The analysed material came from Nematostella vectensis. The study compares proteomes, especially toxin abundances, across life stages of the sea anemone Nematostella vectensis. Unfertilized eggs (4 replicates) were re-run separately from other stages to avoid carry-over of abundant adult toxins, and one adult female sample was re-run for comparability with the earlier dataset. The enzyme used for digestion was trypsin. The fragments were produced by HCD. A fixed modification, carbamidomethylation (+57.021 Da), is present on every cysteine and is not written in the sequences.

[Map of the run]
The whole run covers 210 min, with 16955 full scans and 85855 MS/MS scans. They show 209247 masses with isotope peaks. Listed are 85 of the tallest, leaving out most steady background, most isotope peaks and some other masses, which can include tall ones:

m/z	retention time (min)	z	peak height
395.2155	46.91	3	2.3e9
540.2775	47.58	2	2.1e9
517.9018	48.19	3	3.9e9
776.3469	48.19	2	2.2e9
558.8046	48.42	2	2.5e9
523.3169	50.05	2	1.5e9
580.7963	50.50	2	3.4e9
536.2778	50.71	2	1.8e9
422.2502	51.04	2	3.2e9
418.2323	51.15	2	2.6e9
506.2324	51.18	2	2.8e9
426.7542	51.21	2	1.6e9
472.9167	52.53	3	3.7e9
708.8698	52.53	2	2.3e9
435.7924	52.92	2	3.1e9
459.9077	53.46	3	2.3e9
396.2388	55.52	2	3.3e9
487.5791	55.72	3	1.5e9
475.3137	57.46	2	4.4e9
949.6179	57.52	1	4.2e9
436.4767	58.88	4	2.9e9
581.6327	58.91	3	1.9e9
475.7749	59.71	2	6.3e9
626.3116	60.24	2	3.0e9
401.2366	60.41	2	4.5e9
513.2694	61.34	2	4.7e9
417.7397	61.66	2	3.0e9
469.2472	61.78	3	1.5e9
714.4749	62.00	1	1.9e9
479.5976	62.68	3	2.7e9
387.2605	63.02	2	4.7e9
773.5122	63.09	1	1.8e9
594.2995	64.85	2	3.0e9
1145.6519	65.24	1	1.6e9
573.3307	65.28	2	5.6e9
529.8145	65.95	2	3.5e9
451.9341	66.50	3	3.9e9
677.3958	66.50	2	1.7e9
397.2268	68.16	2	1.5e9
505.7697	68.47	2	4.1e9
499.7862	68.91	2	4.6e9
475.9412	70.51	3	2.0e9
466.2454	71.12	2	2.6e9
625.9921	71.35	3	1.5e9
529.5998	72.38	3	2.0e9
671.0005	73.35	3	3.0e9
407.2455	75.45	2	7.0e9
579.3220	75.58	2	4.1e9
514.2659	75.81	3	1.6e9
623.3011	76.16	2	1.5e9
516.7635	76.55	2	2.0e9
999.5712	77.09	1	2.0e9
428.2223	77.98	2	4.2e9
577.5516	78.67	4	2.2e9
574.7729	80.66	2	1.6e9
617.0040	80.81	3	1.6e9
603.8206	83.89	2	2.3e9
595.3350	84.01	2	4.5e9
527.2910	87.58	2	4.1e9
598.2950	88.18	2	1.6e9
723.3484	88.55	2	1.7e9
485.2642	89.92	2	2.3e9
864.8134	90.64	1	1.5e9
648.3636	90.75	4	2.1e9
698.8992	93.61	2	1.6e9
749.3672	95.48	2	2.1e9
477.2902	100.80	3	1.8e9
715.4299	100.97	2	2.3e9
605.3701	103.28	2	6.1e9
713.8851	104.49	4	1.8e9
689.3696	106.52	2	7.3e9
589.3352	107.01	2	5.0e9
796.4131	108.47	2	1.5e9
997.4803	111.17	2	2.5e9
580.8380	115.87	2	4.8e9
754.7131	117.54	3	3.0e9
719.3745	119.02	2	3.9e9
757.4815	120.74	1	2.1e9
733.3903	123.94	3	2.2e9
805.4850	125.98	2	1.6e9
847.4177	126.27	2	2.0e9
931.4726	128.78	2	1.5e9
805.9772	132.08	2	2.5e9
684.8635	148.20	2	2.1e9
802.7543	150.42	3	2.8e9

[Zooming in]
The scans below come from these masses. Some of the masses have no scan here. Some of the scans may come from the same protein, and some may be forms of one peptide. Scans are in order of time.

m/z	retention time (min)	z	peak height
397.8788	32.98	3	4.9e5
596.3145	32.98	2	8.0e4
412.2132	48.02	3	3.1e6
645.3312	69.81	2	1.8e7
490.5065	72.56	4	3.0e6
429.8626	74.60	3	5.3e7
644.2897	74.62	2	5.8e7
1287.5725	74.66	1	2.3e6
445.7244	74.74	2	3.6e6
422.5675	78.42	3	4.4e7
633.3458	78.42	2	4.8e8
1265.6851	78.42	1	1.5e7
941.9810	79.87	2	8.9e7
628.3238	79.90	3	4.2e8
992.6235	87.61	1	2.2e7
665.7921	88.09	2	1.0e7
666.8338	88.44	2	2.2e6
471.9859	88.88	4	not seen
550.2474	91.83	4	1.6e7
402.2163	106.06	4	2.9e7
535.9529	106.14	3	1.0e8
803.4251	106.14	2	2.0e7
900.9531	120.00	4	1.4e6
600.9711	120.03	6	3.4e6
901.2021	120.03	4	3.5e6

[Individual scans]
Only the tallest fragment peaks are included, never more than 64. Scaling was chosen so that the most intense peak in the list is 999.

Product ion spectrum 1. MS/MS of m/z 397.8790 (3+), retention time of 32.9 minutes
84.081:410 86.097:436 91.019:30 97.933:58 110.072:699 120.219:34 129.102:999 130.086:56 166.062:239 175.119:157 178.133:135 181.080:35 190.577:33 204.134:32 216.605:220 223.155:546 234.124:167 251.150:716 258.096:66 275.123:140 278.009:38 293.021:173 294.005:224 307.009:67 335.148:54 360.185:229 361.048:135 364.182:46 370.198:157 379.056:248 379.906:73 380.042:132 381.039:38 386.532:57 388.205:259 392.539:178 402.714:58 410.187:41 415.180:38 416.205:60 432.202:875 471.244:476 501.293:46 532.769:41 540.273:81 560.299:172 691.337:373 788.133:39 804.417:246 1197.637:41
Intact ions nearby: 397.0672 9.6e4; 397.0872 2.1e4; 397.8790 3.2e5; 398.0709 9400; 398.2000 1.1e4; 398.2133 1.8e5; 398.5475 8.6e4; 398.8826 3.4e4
Putative peptide: LHHIMKPCR
Probability: 0.99
From: Ferritin (NEMVEDRAFT_v1g208427, A7S8I5)
Ion assignments: 175.119 y1+; 335.148 y2+; 432.202 y3+; 216.605 y3++; 560.299 y4+; 691.337 y5+; 804.417 y6+; 402.714 y6++; 471.244 y7++; 360.185 y8+++; 251.150 b2+; 388.205 b3+; 501.293 b4+; 415.180 y3-NH3+; 370.198 b3-H2O+; 223.155 a2+; 275.123 int(HH); 84.081 imm K-NH3; 86.097 imm L/I; 110.072 imm H

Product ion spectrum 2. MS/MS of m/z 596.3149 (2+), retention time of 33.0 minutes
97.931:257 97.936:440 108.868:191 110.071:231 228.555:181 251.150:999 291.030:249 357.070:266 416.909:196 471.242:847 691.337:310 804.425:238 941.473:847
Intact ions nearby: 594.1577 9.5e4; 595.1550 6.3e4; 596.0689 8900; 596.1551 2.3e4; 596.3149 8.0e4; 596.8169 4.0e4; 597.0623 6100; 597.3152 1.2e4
Same neutral mass as scan 1, at another charge and at about the same time. Recurring here: that scan's b2+, y5+, y6+ and y7++.
Putative peptide: LHHIMKPCR
Probability: 0.90
From: Ferritin (NEMVEDRAFT_v1g208427, A7S8I5)
Ion assignments: 691.337 y5+; 804.425 y6+; 941.473 y7+; 471.242 y7++; 251.150 b2+; 110.071 imm H

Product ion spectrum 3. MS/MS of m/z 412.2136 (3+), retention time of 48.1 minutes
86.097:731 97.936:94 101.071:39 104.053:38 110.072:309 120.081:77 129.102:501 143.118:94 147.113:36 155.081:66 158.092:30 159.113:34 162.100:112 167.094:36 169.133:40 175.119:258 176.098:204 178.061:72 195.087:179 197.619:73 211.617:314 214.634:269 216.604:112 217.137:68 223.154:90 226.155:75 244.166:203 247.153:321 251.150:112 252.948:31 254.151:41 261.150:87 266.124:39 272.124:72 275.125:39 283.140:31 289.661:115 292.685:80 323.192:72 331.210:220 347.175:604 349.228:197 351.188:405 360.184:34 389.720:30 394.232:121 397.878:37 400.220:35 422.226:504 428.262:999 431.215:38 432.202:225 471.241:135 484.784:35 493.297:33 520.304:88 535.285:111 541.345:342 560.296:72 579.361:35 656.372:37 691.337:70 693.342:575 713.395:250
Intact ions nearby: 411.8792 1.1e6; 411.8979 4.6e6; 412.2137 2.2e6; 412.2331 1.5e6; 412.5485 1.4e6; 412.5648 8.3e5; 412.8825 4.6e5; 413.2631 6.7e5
Putative peptide: not identified

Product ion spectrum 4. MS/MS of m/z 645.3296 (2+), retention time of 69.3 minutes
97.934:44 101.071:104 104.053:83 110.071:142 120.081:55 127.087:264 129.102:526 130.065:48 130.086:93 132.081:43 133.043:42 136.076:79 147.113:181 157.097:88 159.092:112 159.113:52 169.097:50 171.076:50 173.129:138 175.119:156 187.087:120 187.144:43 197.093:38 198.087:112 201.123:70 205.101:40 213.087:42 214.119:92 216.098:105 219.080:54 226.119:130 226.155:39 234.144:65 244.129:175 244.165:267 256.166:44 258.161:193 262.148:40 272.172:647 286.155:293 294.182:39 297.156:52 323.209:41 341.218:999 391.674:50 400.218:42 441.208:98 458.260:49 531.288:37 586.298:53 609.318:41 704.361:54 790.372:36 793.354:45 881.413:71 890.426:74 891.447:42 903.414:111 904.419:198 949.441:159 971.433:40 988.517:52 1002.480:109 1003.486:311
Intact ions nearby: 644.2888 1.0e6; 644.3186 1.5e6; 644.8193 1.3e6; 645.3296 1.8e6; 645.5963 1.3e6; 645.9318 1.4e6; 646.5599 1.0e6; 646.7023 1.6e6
Putative peptide: GVDKWTFDPPK
Probability: 0.99
From: Ferritin (NEMVEDRAFT_v1g208427, A7S8I5)
Ion assignments: 147.113 y1+; 244.165 y2+; 341.218 y3+; 704.361 y6+; 157.097 b2+; 400.218 b4+; 586.298 b5+; 949.441 b8+; 130.086 y1-NH3+; 226.155 y2-H2O+; 323.209 y3-H2O+; 129.102 a2+; 244.129 a3+; 120.081 imm F; 159.092 imm W

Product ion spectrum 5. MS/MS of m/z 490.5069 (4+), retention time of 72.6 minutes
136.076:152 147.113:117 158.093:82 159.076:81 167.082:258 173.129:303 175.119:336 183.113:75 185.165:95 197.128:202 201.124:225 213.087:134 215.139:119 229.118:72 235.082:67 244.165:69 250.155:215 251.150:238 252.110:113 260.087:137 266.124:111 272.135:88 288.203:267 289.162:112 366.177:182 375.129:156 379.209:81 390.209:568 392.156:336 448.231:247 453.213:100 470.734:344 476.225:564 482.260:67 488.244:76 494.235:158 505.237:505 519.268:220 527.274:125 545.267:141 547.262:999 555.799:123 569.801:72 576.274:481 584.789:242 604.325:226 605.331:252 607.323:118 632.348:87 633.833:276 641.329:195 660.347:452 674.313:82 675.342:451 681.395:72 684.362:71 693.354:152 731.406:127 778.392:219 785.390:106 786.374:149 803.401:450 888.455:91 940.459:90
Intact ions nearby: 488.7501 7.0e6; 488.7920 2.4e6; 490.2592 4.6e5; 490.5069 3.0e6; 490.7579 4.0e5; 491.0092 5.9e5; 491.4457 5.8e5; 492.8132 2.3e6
Putative peptide: EINHALLDLHQVADTNR
Probability: 0.99
From: Ferritin (NEMVEDRAFT_v1g208427, A7S8I5)
Ion assignments: 175.119 y1+; 289.162 y2+; 390.209 y3+; 505.237 y4+; 576.274 y5+; 675.342 y6+; 803.401 y7+; 940.459 y8+; 470.734 y8++; 527.274 y9++; 584.789 y10++; 641.329 y11++; 494.235 b4+; 158.093 y1-NH3+; 272.135 y2-NH3+; 786.374 y7-NH3+; 476.225 b4-H2O+; 547.262 b5-H2O+; 660.347 b6-H2O+; 888.455 b8-H2O+; 569.801 b10-H2O++; 633.833 b11-H2O++; 215.139 a2+; 201.124 int(LD-CO); 229.118 int(LD); 251.150 int(LH); 252.110 int(NH); 266.124 int(HQ); 366.177 int(DLH); 379.209 int(LHQ)

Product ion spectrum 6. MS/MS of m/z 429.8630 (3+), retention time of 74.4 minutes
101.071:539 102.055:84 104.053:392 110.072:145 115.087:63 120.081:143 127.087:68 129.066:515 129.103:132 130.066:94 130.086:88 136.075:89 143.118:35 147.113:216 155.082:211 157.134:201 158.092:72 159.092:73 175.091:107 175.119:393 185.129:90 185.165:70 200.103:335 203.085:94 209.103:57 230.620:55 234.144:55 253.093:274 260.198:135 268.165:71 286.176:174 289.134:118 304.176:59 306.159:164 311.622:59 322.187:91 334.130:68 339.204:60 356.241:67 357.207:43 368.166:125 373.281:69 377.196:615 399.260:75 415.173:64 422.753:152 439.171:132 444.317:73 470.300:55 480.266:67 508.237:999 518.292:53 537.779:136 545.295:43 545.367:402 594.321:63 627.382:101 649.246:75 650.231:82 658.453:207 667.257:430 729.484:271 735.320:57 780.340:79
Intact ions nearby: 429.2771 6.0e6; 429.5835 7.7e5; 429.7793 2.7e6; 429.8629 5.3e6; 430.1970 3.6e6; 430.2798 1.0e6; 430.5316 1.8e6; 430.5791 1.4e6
Putative peptide: DHWGNGLMAMR
Probability: 0.99
From: Ferritin (NEMVEDRAFT_v1g208427, A7S8I5)
Ion assignments: 175.119 y1+; 306.159 y2+; 377.196 y3+; 508.237 y4+; 253.093 b2+; 439.171 b3+; 667.257 b6+; 334.130 b6++; 780.340 b7+; 158.092 y1-NH3+; 289.134 y2-NH3+; 649.246 b6-H2O+; 650.231 b6-NH3+; 175.091 int(MA-CO); 203.085 int(MA); 415.173 int(WGNG); 104.053 imm M; 110.072 imm H; 159.092 imm W

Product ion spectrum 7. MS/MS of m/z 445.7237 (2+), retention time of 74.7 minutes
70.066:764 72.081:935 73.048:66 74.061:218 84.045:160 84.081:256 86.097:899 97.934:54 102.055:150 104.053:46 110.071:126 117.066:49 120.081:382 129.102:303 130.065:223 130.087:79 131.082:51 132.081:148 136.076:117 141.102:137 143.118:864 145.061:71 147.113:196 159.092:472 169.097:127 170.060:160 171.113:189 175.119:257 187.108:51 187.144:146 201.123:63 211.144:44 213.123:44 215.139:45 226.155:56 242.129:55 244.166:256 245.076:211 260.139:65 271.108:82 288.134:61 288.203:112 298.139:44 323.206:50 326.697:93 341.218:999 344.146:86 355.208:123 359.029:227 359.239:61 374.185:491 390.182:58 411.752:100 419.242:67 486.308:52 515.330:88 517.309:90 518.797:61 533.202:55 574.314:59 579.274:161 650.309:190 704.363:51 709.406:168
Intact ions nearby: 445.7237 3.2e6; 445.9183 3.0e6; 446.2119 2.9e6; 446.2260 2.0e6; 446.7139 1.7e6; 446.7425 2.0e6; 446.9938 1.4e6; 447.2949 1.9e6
Relative to scan 4, the neutral mass is about 399.21 Da lighter. The peaks in common include scan 4's y1+, y2+, y3+ and y6+.
Putative peptide: WTFDPPK
Probability: 0.99
From: Ferritin (NEMVEDRAFT_v1g208427, A7S8I5)
Ion assignments: 147.113 y1+; 244.166 y2+; 341.218 y3+; 704.363 y6+; 288.134 b2+; 129.102 y1-H2O+; 130.087 y1-NH3+; 226.155 y2-H2O+; 323.206 y3-H2O+; 260.139 a2+; 70.066 imm P; 74.061 imm T; 84.081 imm K-NH3; 120.081 imm F; 159.092 imm W

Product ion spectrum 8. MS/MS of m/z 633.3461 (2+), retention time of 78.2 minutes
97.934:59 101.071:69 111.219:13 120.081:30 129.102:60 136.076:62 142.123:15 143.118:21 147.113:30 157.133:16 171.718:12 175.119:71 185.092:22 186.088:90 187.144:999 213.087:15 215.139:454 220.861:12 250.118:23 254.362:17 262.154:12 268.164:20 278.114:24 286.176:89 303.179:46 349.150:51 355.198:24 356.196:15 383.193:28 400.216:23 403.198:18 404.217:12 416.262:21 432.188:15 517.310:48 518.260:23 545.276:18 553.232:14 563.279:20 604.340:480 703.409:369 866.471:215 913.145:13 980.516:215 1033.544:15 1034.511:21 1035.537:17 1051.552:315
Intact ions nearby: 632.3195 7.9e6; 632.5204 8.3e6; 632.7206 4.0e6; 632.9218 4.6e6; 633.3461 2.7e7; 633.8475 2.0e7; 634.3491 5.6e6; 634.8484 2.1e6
Putative peptide: TLANYVSTLQR
Probability: 0.99
From: Ferritin (NEMVEDRAFT_v1g208427, A7S8I5)
Ion assignments: 175.119 y1+; 303.179 y2+; 416.262 y3+; 517.310 y4+; 604.340 y5+; 703.409 y6+; 866.471 y7+; 980.516 y8+; 1051.552 y9+; 215.139 b2+; 286.176 b3+; 400.216 b4+; 563.279 b5+; 1033.544 y9-H2O+; 268.164 b3-H2O+; 383.193 b4-NH3+; 545.276 b5-H2O+; 187.144 a2+; 186.088 int(AN); 250.118 int(NY-CO); 278.114 int(NY); 349.150 int(ANY); 101.071 imm Q; 136.076 imm Y

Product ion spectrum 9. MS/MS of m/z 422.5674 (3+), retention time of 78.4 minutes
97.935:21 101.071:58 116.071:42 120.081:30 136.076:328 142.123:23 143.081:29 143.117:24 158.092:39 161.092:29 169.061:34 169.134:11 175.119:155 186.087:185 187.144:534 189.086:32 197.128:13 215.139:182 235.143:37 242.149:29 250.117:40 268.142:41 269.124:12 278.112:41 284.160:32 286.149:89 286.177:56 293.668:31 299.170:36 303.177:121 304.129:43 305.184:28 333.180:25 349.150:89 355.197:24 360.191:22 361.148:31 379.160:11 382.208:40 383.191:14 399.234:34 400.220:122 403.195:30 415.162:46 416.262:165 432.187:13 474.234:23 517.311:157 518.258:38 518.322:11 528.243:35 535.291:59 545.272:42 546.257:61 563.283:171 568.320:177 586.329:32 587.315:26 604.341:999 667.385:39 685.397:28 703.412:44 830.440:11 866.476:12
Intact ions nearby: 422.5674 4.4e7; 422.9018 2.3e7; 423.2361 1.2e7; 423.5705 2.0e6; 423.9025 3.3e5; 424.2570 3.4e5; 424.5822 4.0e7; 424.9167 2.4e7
The same neutral mass as scan 8, in a different charge state and at about the same time. Recurring here: that scan's b5+, y1+, y2+, y3+, y4+, y5+, y6+ and y7+.
Putative peptide: TLANYVSTLQR
Probability: 0.99
From: Ferritin (NEMVEDRAFT_v1g208427, A7S8I5)
Ion assignments: 175.119 y1+; 303.177 y2+; 416.262 y3+; 517.311 y4+; 604.341 y5+; 703.412 y6+; 866.476 y7+; 215.139 b2+; 286.177 b3+; 400.220 b4+; 563.283 b5+; 158.092 y1-NH3+; 286.149 y2-NH3+; 399.234 y3-NH3+; 586.329 y5-H2O+; 587.315 y5-NH3+; 293.668 y5-H2O++; 685.397 y6-H2O+; 197.128 b2-H2O+; 382.208 b4-H2O+; 383.191 b4-NH3+; 545.272 b5-H2O+; 546.257 b5-NH3+; 187.144 a2+; 535.291 a5+; 161.092 int(ST-CO); 186.087 int(AN); 189.086 int(ST); 242.149 int(LQ); 250.117 int(NY-CO); 278.112 int(NY); 299.170 int(LAN); 349.150 int(ANY); 101.071 imm Q; 136.076 imm Y

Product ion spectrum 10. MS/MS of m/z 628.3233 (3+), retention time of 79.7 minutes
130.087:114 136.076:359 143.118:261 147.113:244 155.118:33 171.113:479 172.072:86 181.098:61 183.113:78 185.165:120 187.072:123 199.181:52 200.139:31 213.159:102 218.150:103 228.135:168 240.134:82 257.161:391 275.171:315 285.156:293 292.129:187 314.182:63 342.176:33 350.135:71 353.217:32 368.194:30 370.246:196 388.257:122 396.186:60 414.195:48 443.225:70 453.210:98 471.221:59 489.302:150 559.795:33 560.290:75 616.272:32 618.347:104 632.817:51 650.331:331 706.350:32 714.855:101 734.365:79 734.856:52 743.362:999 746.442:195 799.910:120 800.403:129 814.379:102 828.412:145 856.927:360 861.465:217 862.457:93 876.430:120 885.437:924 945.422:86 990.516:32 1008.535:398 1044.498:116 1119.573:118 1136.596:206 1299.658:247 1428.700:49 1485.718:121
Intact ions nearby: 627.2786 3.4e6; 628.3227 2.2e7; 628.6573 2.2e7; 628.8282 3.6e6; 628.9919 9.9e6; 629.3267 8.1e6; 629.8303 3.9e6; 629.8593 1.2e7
Putative peptide: LGGGLGEYQFDKETLGAK
Probability: 0.99
From: Ferritin (NEMVEDRAFT_v1g208427, A7S8I5)
Ion assignments: 147.113 y1+; 218.150 y2+; 275.171 y3+; 388.257 y4+; 489.302 y5+; 618.347 y6+; 746.442 y7+; 861.465 y8+; 1008.535 y9+; 1136.596 y10+; 1299.658 y11+; 650.331 y11++; 1428.700 y12+; 714.855 y12++; 1485.718 y13+; 743.362 y13++; 799.910 y14++; 828.412 y15++; 856.927 y16++; 885.437 y17++; 171.113 b2+; 228.135 b3+; 285.156 b4+; 130.087 y1-NH3+; 257.161 y3-H2O+; 370.246 y4-H2O+; 990.516 y9-H2O+; 1119.573 y10-NH3+; 559.795 y10-H2O++; 560.290 y10-NH3++; 734.365 y13-H2O++; 734.856 y13-NH3++; 876.430 y17-H2O++; 143.118 a2+; 200.139 a3+; 172.072 int(GGG); 187.072 int(GE); 292.129 int(YQ); 350.135 int(GEY); 136.076 imm Y

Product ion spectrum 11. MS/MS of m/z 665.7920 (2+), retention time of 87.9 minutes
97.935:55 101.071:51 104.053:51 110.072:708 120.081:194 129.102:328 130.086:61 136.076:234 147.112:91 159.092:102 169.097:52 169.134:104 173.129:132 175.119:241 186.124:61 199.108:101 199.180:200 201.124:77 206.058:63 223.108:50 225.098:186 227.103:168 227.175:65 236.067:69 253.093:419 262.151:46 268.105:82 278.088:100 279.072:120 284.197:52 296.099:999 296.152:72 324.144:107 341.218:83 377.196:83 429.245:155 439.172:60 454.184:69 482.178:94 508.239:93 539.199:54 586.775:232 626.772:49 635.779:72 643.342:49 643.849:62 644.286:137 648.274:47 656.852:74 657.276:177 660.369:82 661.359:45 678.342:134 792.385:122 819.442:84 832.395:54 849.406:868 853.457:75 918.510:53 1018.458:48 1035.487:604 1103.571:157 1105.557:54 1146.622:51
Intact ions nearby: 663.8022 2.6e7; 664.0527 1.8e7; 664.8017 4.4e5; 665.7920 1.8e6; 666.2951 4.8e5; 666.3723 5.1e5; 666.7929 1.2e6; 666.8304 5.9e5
Relative to scan 6, the neutral mass is about 43.00 Da heavier. The peaks in common include that scan's y1+, y3+ and y4+. Shifted by that mass: scan 6's b2+ to 296.099, b3+ to 482.178.
Putative peptide: (+43.01)-DHWGNGLMAMR
Probability: 0.85
From: Ferritin (NEMVEDRAFT_v1g208427, A7S8I5)
Ion assignments: 175.119 y1+; 377.196 y3+; 508.239 y4+; 678.342 y6+; 792.385 y7+; 849.406 y8+; 1035.487 y9+; 586.775 y10++; 296.099 b2+; 482.178 b3+; 539.199 b4+; 1018.458 y9-NH3+; 278.088 b2-H2O+; 268.105 a2+; 454.184 a3+; 657.276 prec-NH3++; 296.152 int(HW-CO); 324.144 int(HW); 104.053 imm M; 110.072 imm H; 159.092 imm W

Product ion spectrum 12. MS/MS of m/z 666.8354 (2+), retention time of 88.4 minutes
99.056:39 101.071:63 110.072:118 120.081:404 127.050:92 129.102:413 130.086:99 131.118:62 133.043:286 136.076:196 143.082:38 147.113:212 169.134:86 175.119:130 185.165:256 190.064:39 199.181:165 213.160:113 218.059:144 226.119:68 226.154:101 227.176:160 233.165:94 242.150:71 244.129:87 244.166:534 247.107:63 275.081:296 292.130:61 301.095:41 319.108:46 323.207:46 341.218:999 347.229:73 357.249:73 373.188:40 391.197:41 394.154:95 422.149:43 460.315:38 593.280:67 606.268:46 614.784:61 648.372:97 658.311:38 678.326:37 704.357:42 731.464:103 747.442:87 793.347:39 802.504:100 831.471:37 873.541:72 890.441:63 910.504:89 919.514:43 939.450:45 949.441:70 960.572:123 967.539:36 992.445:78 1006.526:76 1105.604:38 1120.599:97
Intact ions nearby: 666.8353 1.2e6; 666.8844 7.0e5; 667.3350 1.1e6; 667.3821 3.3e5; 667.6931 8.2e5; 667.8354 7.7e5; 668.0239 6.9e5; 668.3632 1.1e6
Compared with scan 4, this peptide measures about 43.01 Da heavier. Shared peaks include that scan's y1+, y2+, y3+ and y6+. Shifted by that mass: that scan's b8+ to 992.445.
Putative peptide: (+43.01)-GVDKWTFDPPK
Probability: 0.90
From: Ferritin (NEMVEDRAFT_v1g208427, A7S8I5)
Ion assignments: 147.113 y1+; 244.166 y2+; 341.218 y3+; 704.357 y6+; 890.441 y7+; 992.445 b8+; 129.102 y1-H2O+; 130.086 y1-NH3+; 226.154 y2-H2O+; 323.207 y3-H2O+; 120.081 imm F

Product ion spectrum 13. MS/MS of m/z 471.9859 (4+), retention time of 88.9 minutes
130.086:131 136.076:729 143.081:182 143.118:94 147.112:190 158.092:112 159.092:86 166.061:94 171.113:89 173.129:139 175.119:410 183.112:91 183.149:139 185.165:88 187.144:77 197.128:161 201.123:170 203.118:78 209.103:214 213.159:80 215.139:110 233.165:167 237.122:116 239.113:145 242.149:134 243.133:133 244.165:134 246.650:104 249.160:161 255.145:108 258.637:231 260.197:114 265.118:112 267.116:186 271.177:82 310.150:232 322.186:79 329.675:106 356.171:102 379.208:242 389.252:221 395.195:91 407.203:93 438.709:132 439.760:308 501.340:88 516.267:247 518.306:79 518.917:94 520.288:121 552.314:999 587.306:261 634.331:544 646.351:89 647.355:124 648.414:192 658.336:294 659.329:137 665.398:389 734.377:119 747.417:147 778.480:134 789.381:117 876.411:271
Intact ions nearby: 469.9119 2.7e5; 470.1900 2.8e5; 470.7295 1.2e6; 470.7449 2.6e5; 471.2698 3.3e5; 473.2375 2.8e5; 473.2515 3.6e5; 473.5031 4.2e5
Putative peptide: LFAHYTYLSMAAHFGR
Probability: 0.90
From: Ferritin (NEMVEDRAFT_v1g208427, A7S8I5)
Ion assignments: 175.119 y1+; 379.208 y3+; 516.267 y4+; 258.637 y4++; 587.306 y5+; 658.336 y6+; 329.675 y6++; 789.381 y7+; 395.195 y7++; 876.411 y8+; 438.709 y8++; 158.092 y1-NH3+; 233.165 a2+; 356.171 int(FAH); 136.076 imm Y

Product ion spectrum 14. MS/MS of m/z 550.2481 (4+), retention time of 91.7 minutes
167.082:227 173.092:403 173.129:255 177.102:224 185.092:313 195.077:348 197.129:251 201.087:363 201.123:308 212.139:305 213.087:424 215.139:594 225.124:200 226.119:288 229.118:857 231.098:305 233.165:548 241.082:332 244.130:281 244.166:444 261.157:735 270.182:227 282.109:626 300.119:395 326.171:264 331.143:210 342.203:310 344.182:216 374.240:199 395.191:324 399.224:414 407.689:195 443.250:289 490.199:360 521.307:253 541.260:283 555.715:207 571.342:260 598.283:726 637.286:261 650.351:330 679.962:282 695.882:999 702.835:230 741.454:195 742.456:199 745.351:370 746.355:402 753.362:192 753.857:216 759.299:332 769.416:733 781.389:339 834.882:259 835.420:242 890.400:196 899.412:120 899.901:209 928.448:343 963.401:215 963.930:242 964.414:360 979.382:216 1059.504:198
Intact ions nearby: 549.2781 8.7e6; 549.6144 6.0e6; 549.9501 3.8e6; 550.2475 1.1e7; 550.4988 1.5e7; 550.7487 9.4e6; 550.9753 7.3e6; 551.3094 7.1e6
Putative peptide: AAEEEYTHAHMFMEFLNK
Probability: 0.99
From: Ferritin (NEMVEDRAFT_v1g208427, A7S8I5)
Ion assignments: 261.157 y2+; 374.240 y3+; 521.307 y4+; 650.351 y5+; 781.389 y6+; 928.448 y7+; 1059.504 y8+; 702.835 y11++; 753.362 y12++; 834.882 y13++; 899.412 y14++; 963.930 y15++; 890.400 y14-H2O++; 244.130 a3+; 753.857 y12++ isotope

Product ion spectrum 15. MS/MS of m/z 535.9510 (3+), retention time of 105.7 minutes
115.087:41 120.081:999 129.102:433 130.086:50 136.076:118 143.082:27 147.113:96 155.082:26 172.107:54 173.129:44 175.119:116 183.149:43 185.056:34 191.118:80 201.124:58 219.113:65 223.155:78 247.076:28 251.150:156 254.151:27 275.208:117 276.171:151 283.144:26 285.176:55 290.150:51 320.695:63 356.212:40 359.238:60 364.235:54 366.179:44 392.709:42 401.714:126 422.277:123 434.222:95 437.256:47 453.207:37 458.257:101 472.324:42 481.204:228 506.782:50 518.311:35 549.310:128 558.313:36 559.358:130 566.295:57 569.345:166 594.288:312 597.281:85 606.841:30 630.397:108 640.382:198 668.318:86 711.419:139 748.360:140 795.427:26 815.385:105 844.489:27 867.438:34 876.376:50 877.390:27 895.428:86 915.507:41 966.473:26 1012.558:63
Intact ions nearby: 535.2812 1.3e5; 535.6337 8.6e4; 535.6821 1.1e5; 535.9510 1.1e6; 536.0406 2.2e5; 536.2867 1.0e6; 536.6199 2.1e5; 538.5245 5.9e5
Putative peptide: DDIHLPGFAAFFKK
Probability: 0.99
From: Ferritin (NEMVEDRAFT_v1g208427, A7S8I5)
Ion assignments: 147.113 y1+; 275.208 y2+; 422.277 y3+; 569.345 y4+; 285.176 y4++; 640.382 y5+; 320.695 y5++; 711.419 y6+; 356.212 y6++; 915.507 y8+; 458.257 y8++; 1012.558 y9+; 506.782 y9++; 481.204 b4+; 594.288 b5+; 748.360 b7+; 895.428 b8+; 966.473 b9+; 129.102 y1-H2O+; 130.086 y1-NH3+; 453.207 a4+; 566.295 a5+; 867.438 a8+; 115.087 int(AA-CO); 143.082 int(AA); 155.082 int(PG); 191.118 int(FA-CO); 219.113 int(FA); 223.155 int(IH-CO); 251.150 int(IH); 276.171 int(FK); 290.150 int(FAA); 364.235 int(IHL); 366.179 int(DIH); 120.081 imm F

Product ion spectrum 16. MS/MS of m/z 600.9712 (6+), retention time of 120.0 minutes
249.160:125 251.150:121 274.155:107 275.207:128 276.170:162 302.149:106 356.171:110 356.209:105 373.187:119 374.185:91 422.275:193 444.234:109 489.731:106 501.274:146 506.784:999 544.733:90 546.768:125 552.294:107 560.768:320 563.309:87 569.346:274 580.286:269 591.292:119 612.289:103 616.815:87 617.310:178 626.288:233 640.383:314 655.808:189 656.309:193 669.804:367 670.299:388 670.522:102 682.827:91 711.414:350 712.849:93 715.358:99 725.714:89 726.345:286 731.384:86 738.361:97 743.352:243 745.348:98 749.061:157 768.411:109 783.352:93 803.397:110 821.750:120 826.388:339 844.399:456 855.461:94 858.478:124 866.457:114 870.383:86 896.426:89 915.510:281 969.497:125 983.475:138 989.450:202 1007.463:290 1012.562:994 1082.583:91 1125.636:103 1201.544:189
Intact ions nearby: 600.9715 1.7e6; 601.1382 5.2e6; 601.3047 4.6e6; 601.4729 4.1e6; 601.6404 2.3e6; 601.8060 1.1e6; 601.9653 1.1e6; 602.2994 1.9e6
Compared with scan 15, this peptide measures about 1994.95 Da heavier. Shared peaks include scan 15's y3+, y4+, y5+, y6+, y6++, y8+, y9+ and y9++.
Putative peptide: ELFAHYTYLSMAAHFGRDDIHLPGFAAFFKK
Probability: 0.90
From: Ferritin (NEMVEDRAFT_v1g208427, A7S8I5)
Ion assignments: 275.207 y2+; 422.275 y3+; 569.346 y4+; 640.383 y5+; 711.414 y6+; 356.209 y6++; 858.478 y7+; 915.510 y8+; 1012.562 y9+; 506.784 y9++; 1125.636 y10+; 749.061 y20+++; 821.750 y22+++; 580.286 b5-H2O+; 743.352 b6-H2O+; 844.399 b7-H2O+; 1007.463 b8-H2O+; 560.768 b9-H2O++; 669.804 b11-H2O++; 251.150 int(IH); 276.170 int(FK); 302.149 int(PGF); 356.171 int(FAH); 373.187 int(PGFA); 591.292 int(PGFAAF)

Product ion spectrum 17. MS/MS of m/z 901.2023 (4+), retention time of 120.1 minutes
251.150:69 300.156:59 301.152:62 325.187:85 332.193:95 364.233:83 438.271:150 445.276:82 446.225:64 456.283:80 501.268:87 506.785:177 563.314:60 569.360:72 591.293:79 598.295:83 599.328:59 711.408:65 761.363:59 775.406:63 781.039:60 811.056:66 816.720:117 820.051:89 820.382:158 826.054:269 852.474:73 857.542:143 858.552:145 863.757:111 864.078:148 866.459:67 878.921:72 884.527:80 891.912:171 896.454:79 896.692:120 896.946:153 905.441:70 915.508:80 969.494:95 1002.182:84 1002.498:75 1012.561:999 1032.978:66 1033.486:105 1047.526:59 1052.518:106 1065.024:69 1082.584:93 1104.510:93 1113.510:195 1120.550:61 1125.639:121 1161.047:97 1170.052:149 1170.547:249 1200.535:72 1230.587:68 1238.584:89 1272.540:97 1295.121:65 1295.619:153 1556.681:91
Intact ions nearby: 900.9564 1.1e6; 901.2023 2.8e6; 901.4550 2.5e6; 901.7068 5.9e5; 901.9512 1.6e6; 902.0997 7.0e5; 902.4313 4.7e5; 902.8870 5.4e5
Putative peptide: ELFAHYTYLSMAAHFGRDDIHLPGFAAFFKK via the M+1 peak
Probability: 0.90
From: Ferritin (NEMVEDRAFT_v1g208427, A7S8I5)
Ion assignments: 711.408 y6+; 915.508 y8+; 1012.561 y9+; 506.785 y9++; 1125.639 y10+; 1047.526 y27+++; 598.295 b5+; 761.363 b6+; 891.912 b15++; 1113.510 b19++; 1170.052 b20++; 1238.584 b21++; 826.054 b21+++; 1295.121 b22++; 863.757 b22+++; 1120.550 b9-H2O+; 1104.510 b19-H2O++; 1161.047 b20-H2O++; 896.454 prec-H2O++++; 896.692 prec-NH3++++; 251.150 int(IH); 364.233 int(IHL); 591.293 int(PGFAAF); 896.946 prec-NH3++++ isotope; 1170.547 b20++ isotope; 1295.619 b22++ isotope

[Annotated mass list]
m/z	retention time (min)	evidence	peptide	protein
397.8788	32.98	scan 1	LHHIMKPCR	Ferritin (A7S8I5)
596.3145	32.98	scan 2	LHHIMKPCR	Ferritin (A7S8I5)
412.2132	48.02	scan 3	not assigned	-
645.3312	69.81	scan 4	GVDKWTFDPPK	Ferritin (A7S8I5)
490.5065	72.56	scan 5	EINHALLDLHQVADTNR	Ferritin (A7S8I5)
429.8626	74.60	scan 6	DHWGNGLMAMR	Ferritin (A7S8I5)
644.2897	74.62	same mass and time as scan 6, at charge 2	DHWGNGLMAMR	Ferritin (A7S8I5)
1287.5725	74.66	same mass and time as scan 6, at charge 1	DHWGNGLMAMR	Ferritin (A7S8I5)
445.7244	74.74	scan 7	WTFDPPK	Ferritin (A7S8I5)
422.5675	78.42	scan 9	TLANYVSTLQR	Ferritin (A7S8I5)
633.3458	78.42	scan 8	TLANYVSTLQR	Ferritin (A7S8I5)
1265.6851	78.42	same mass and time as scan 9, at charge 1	TLANYVSTLQR	Ferritin (A7S8I5)
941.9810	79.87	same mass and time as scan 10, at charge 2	LGGGLGEYQFDKETLGAK	Ferritin (A7S8I5)
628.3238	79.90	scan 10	LGGGLGEYQFDKETLGAK	Ferritin (A7S8I5)
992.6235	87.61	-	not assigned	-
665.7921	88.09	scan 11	(+43.01)-DHWGNGLMAMR	Ferritin (A7S8I5)
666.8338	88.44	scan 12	(+43.01)-GVDKWTFDPPK	Ferritin (A7S8I5)
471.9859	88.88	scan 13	LFAHYTYLSMAAHFGR	Ferritin (A7S8I5)
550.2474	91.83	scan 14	AAEEEYTHAHMFMEFLNK	Ferritin (A7S8I5)
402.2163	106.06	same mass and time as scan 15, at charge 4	DDIHLPGFAAFFKK	Ferritin (A7S8I5)
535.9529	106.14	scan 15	DDIHLPGFAAFFKK	Ferritin (A7S8I5)
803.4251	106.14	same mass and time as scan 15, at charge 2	DDIHLPGFAAFFKK	Ferritin (A7S8I5)
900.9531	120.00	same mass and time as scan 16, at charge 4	ELFAHYTYLSMAAHFGRDDIHLPGFAAFFKK	Ferritin (A7S8I5)
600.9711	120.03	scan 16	ELFAHYTYLSMAAHFGRDDIHLPGFAAFFKK	Ferritin (A7S8I5)
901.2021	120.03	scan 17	ELFAHYTYLSMAAHFGRDDIHLPGFAAFFKK via the M+1 peak	Ferritin (A7S8I5)

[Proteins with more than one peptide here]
- Scans 1, 2, 4, 5, 6, 7, 8, 9, 10, 11, 12, 13, 14, 15, 16 and 17: 11 peptides of Ferritin (NEMVEDRAFT_v1g208427, A7S8I5). These scans cover residues 39-49, 100-148, 155-174, 182-198 and 220-248 of its 248 residues.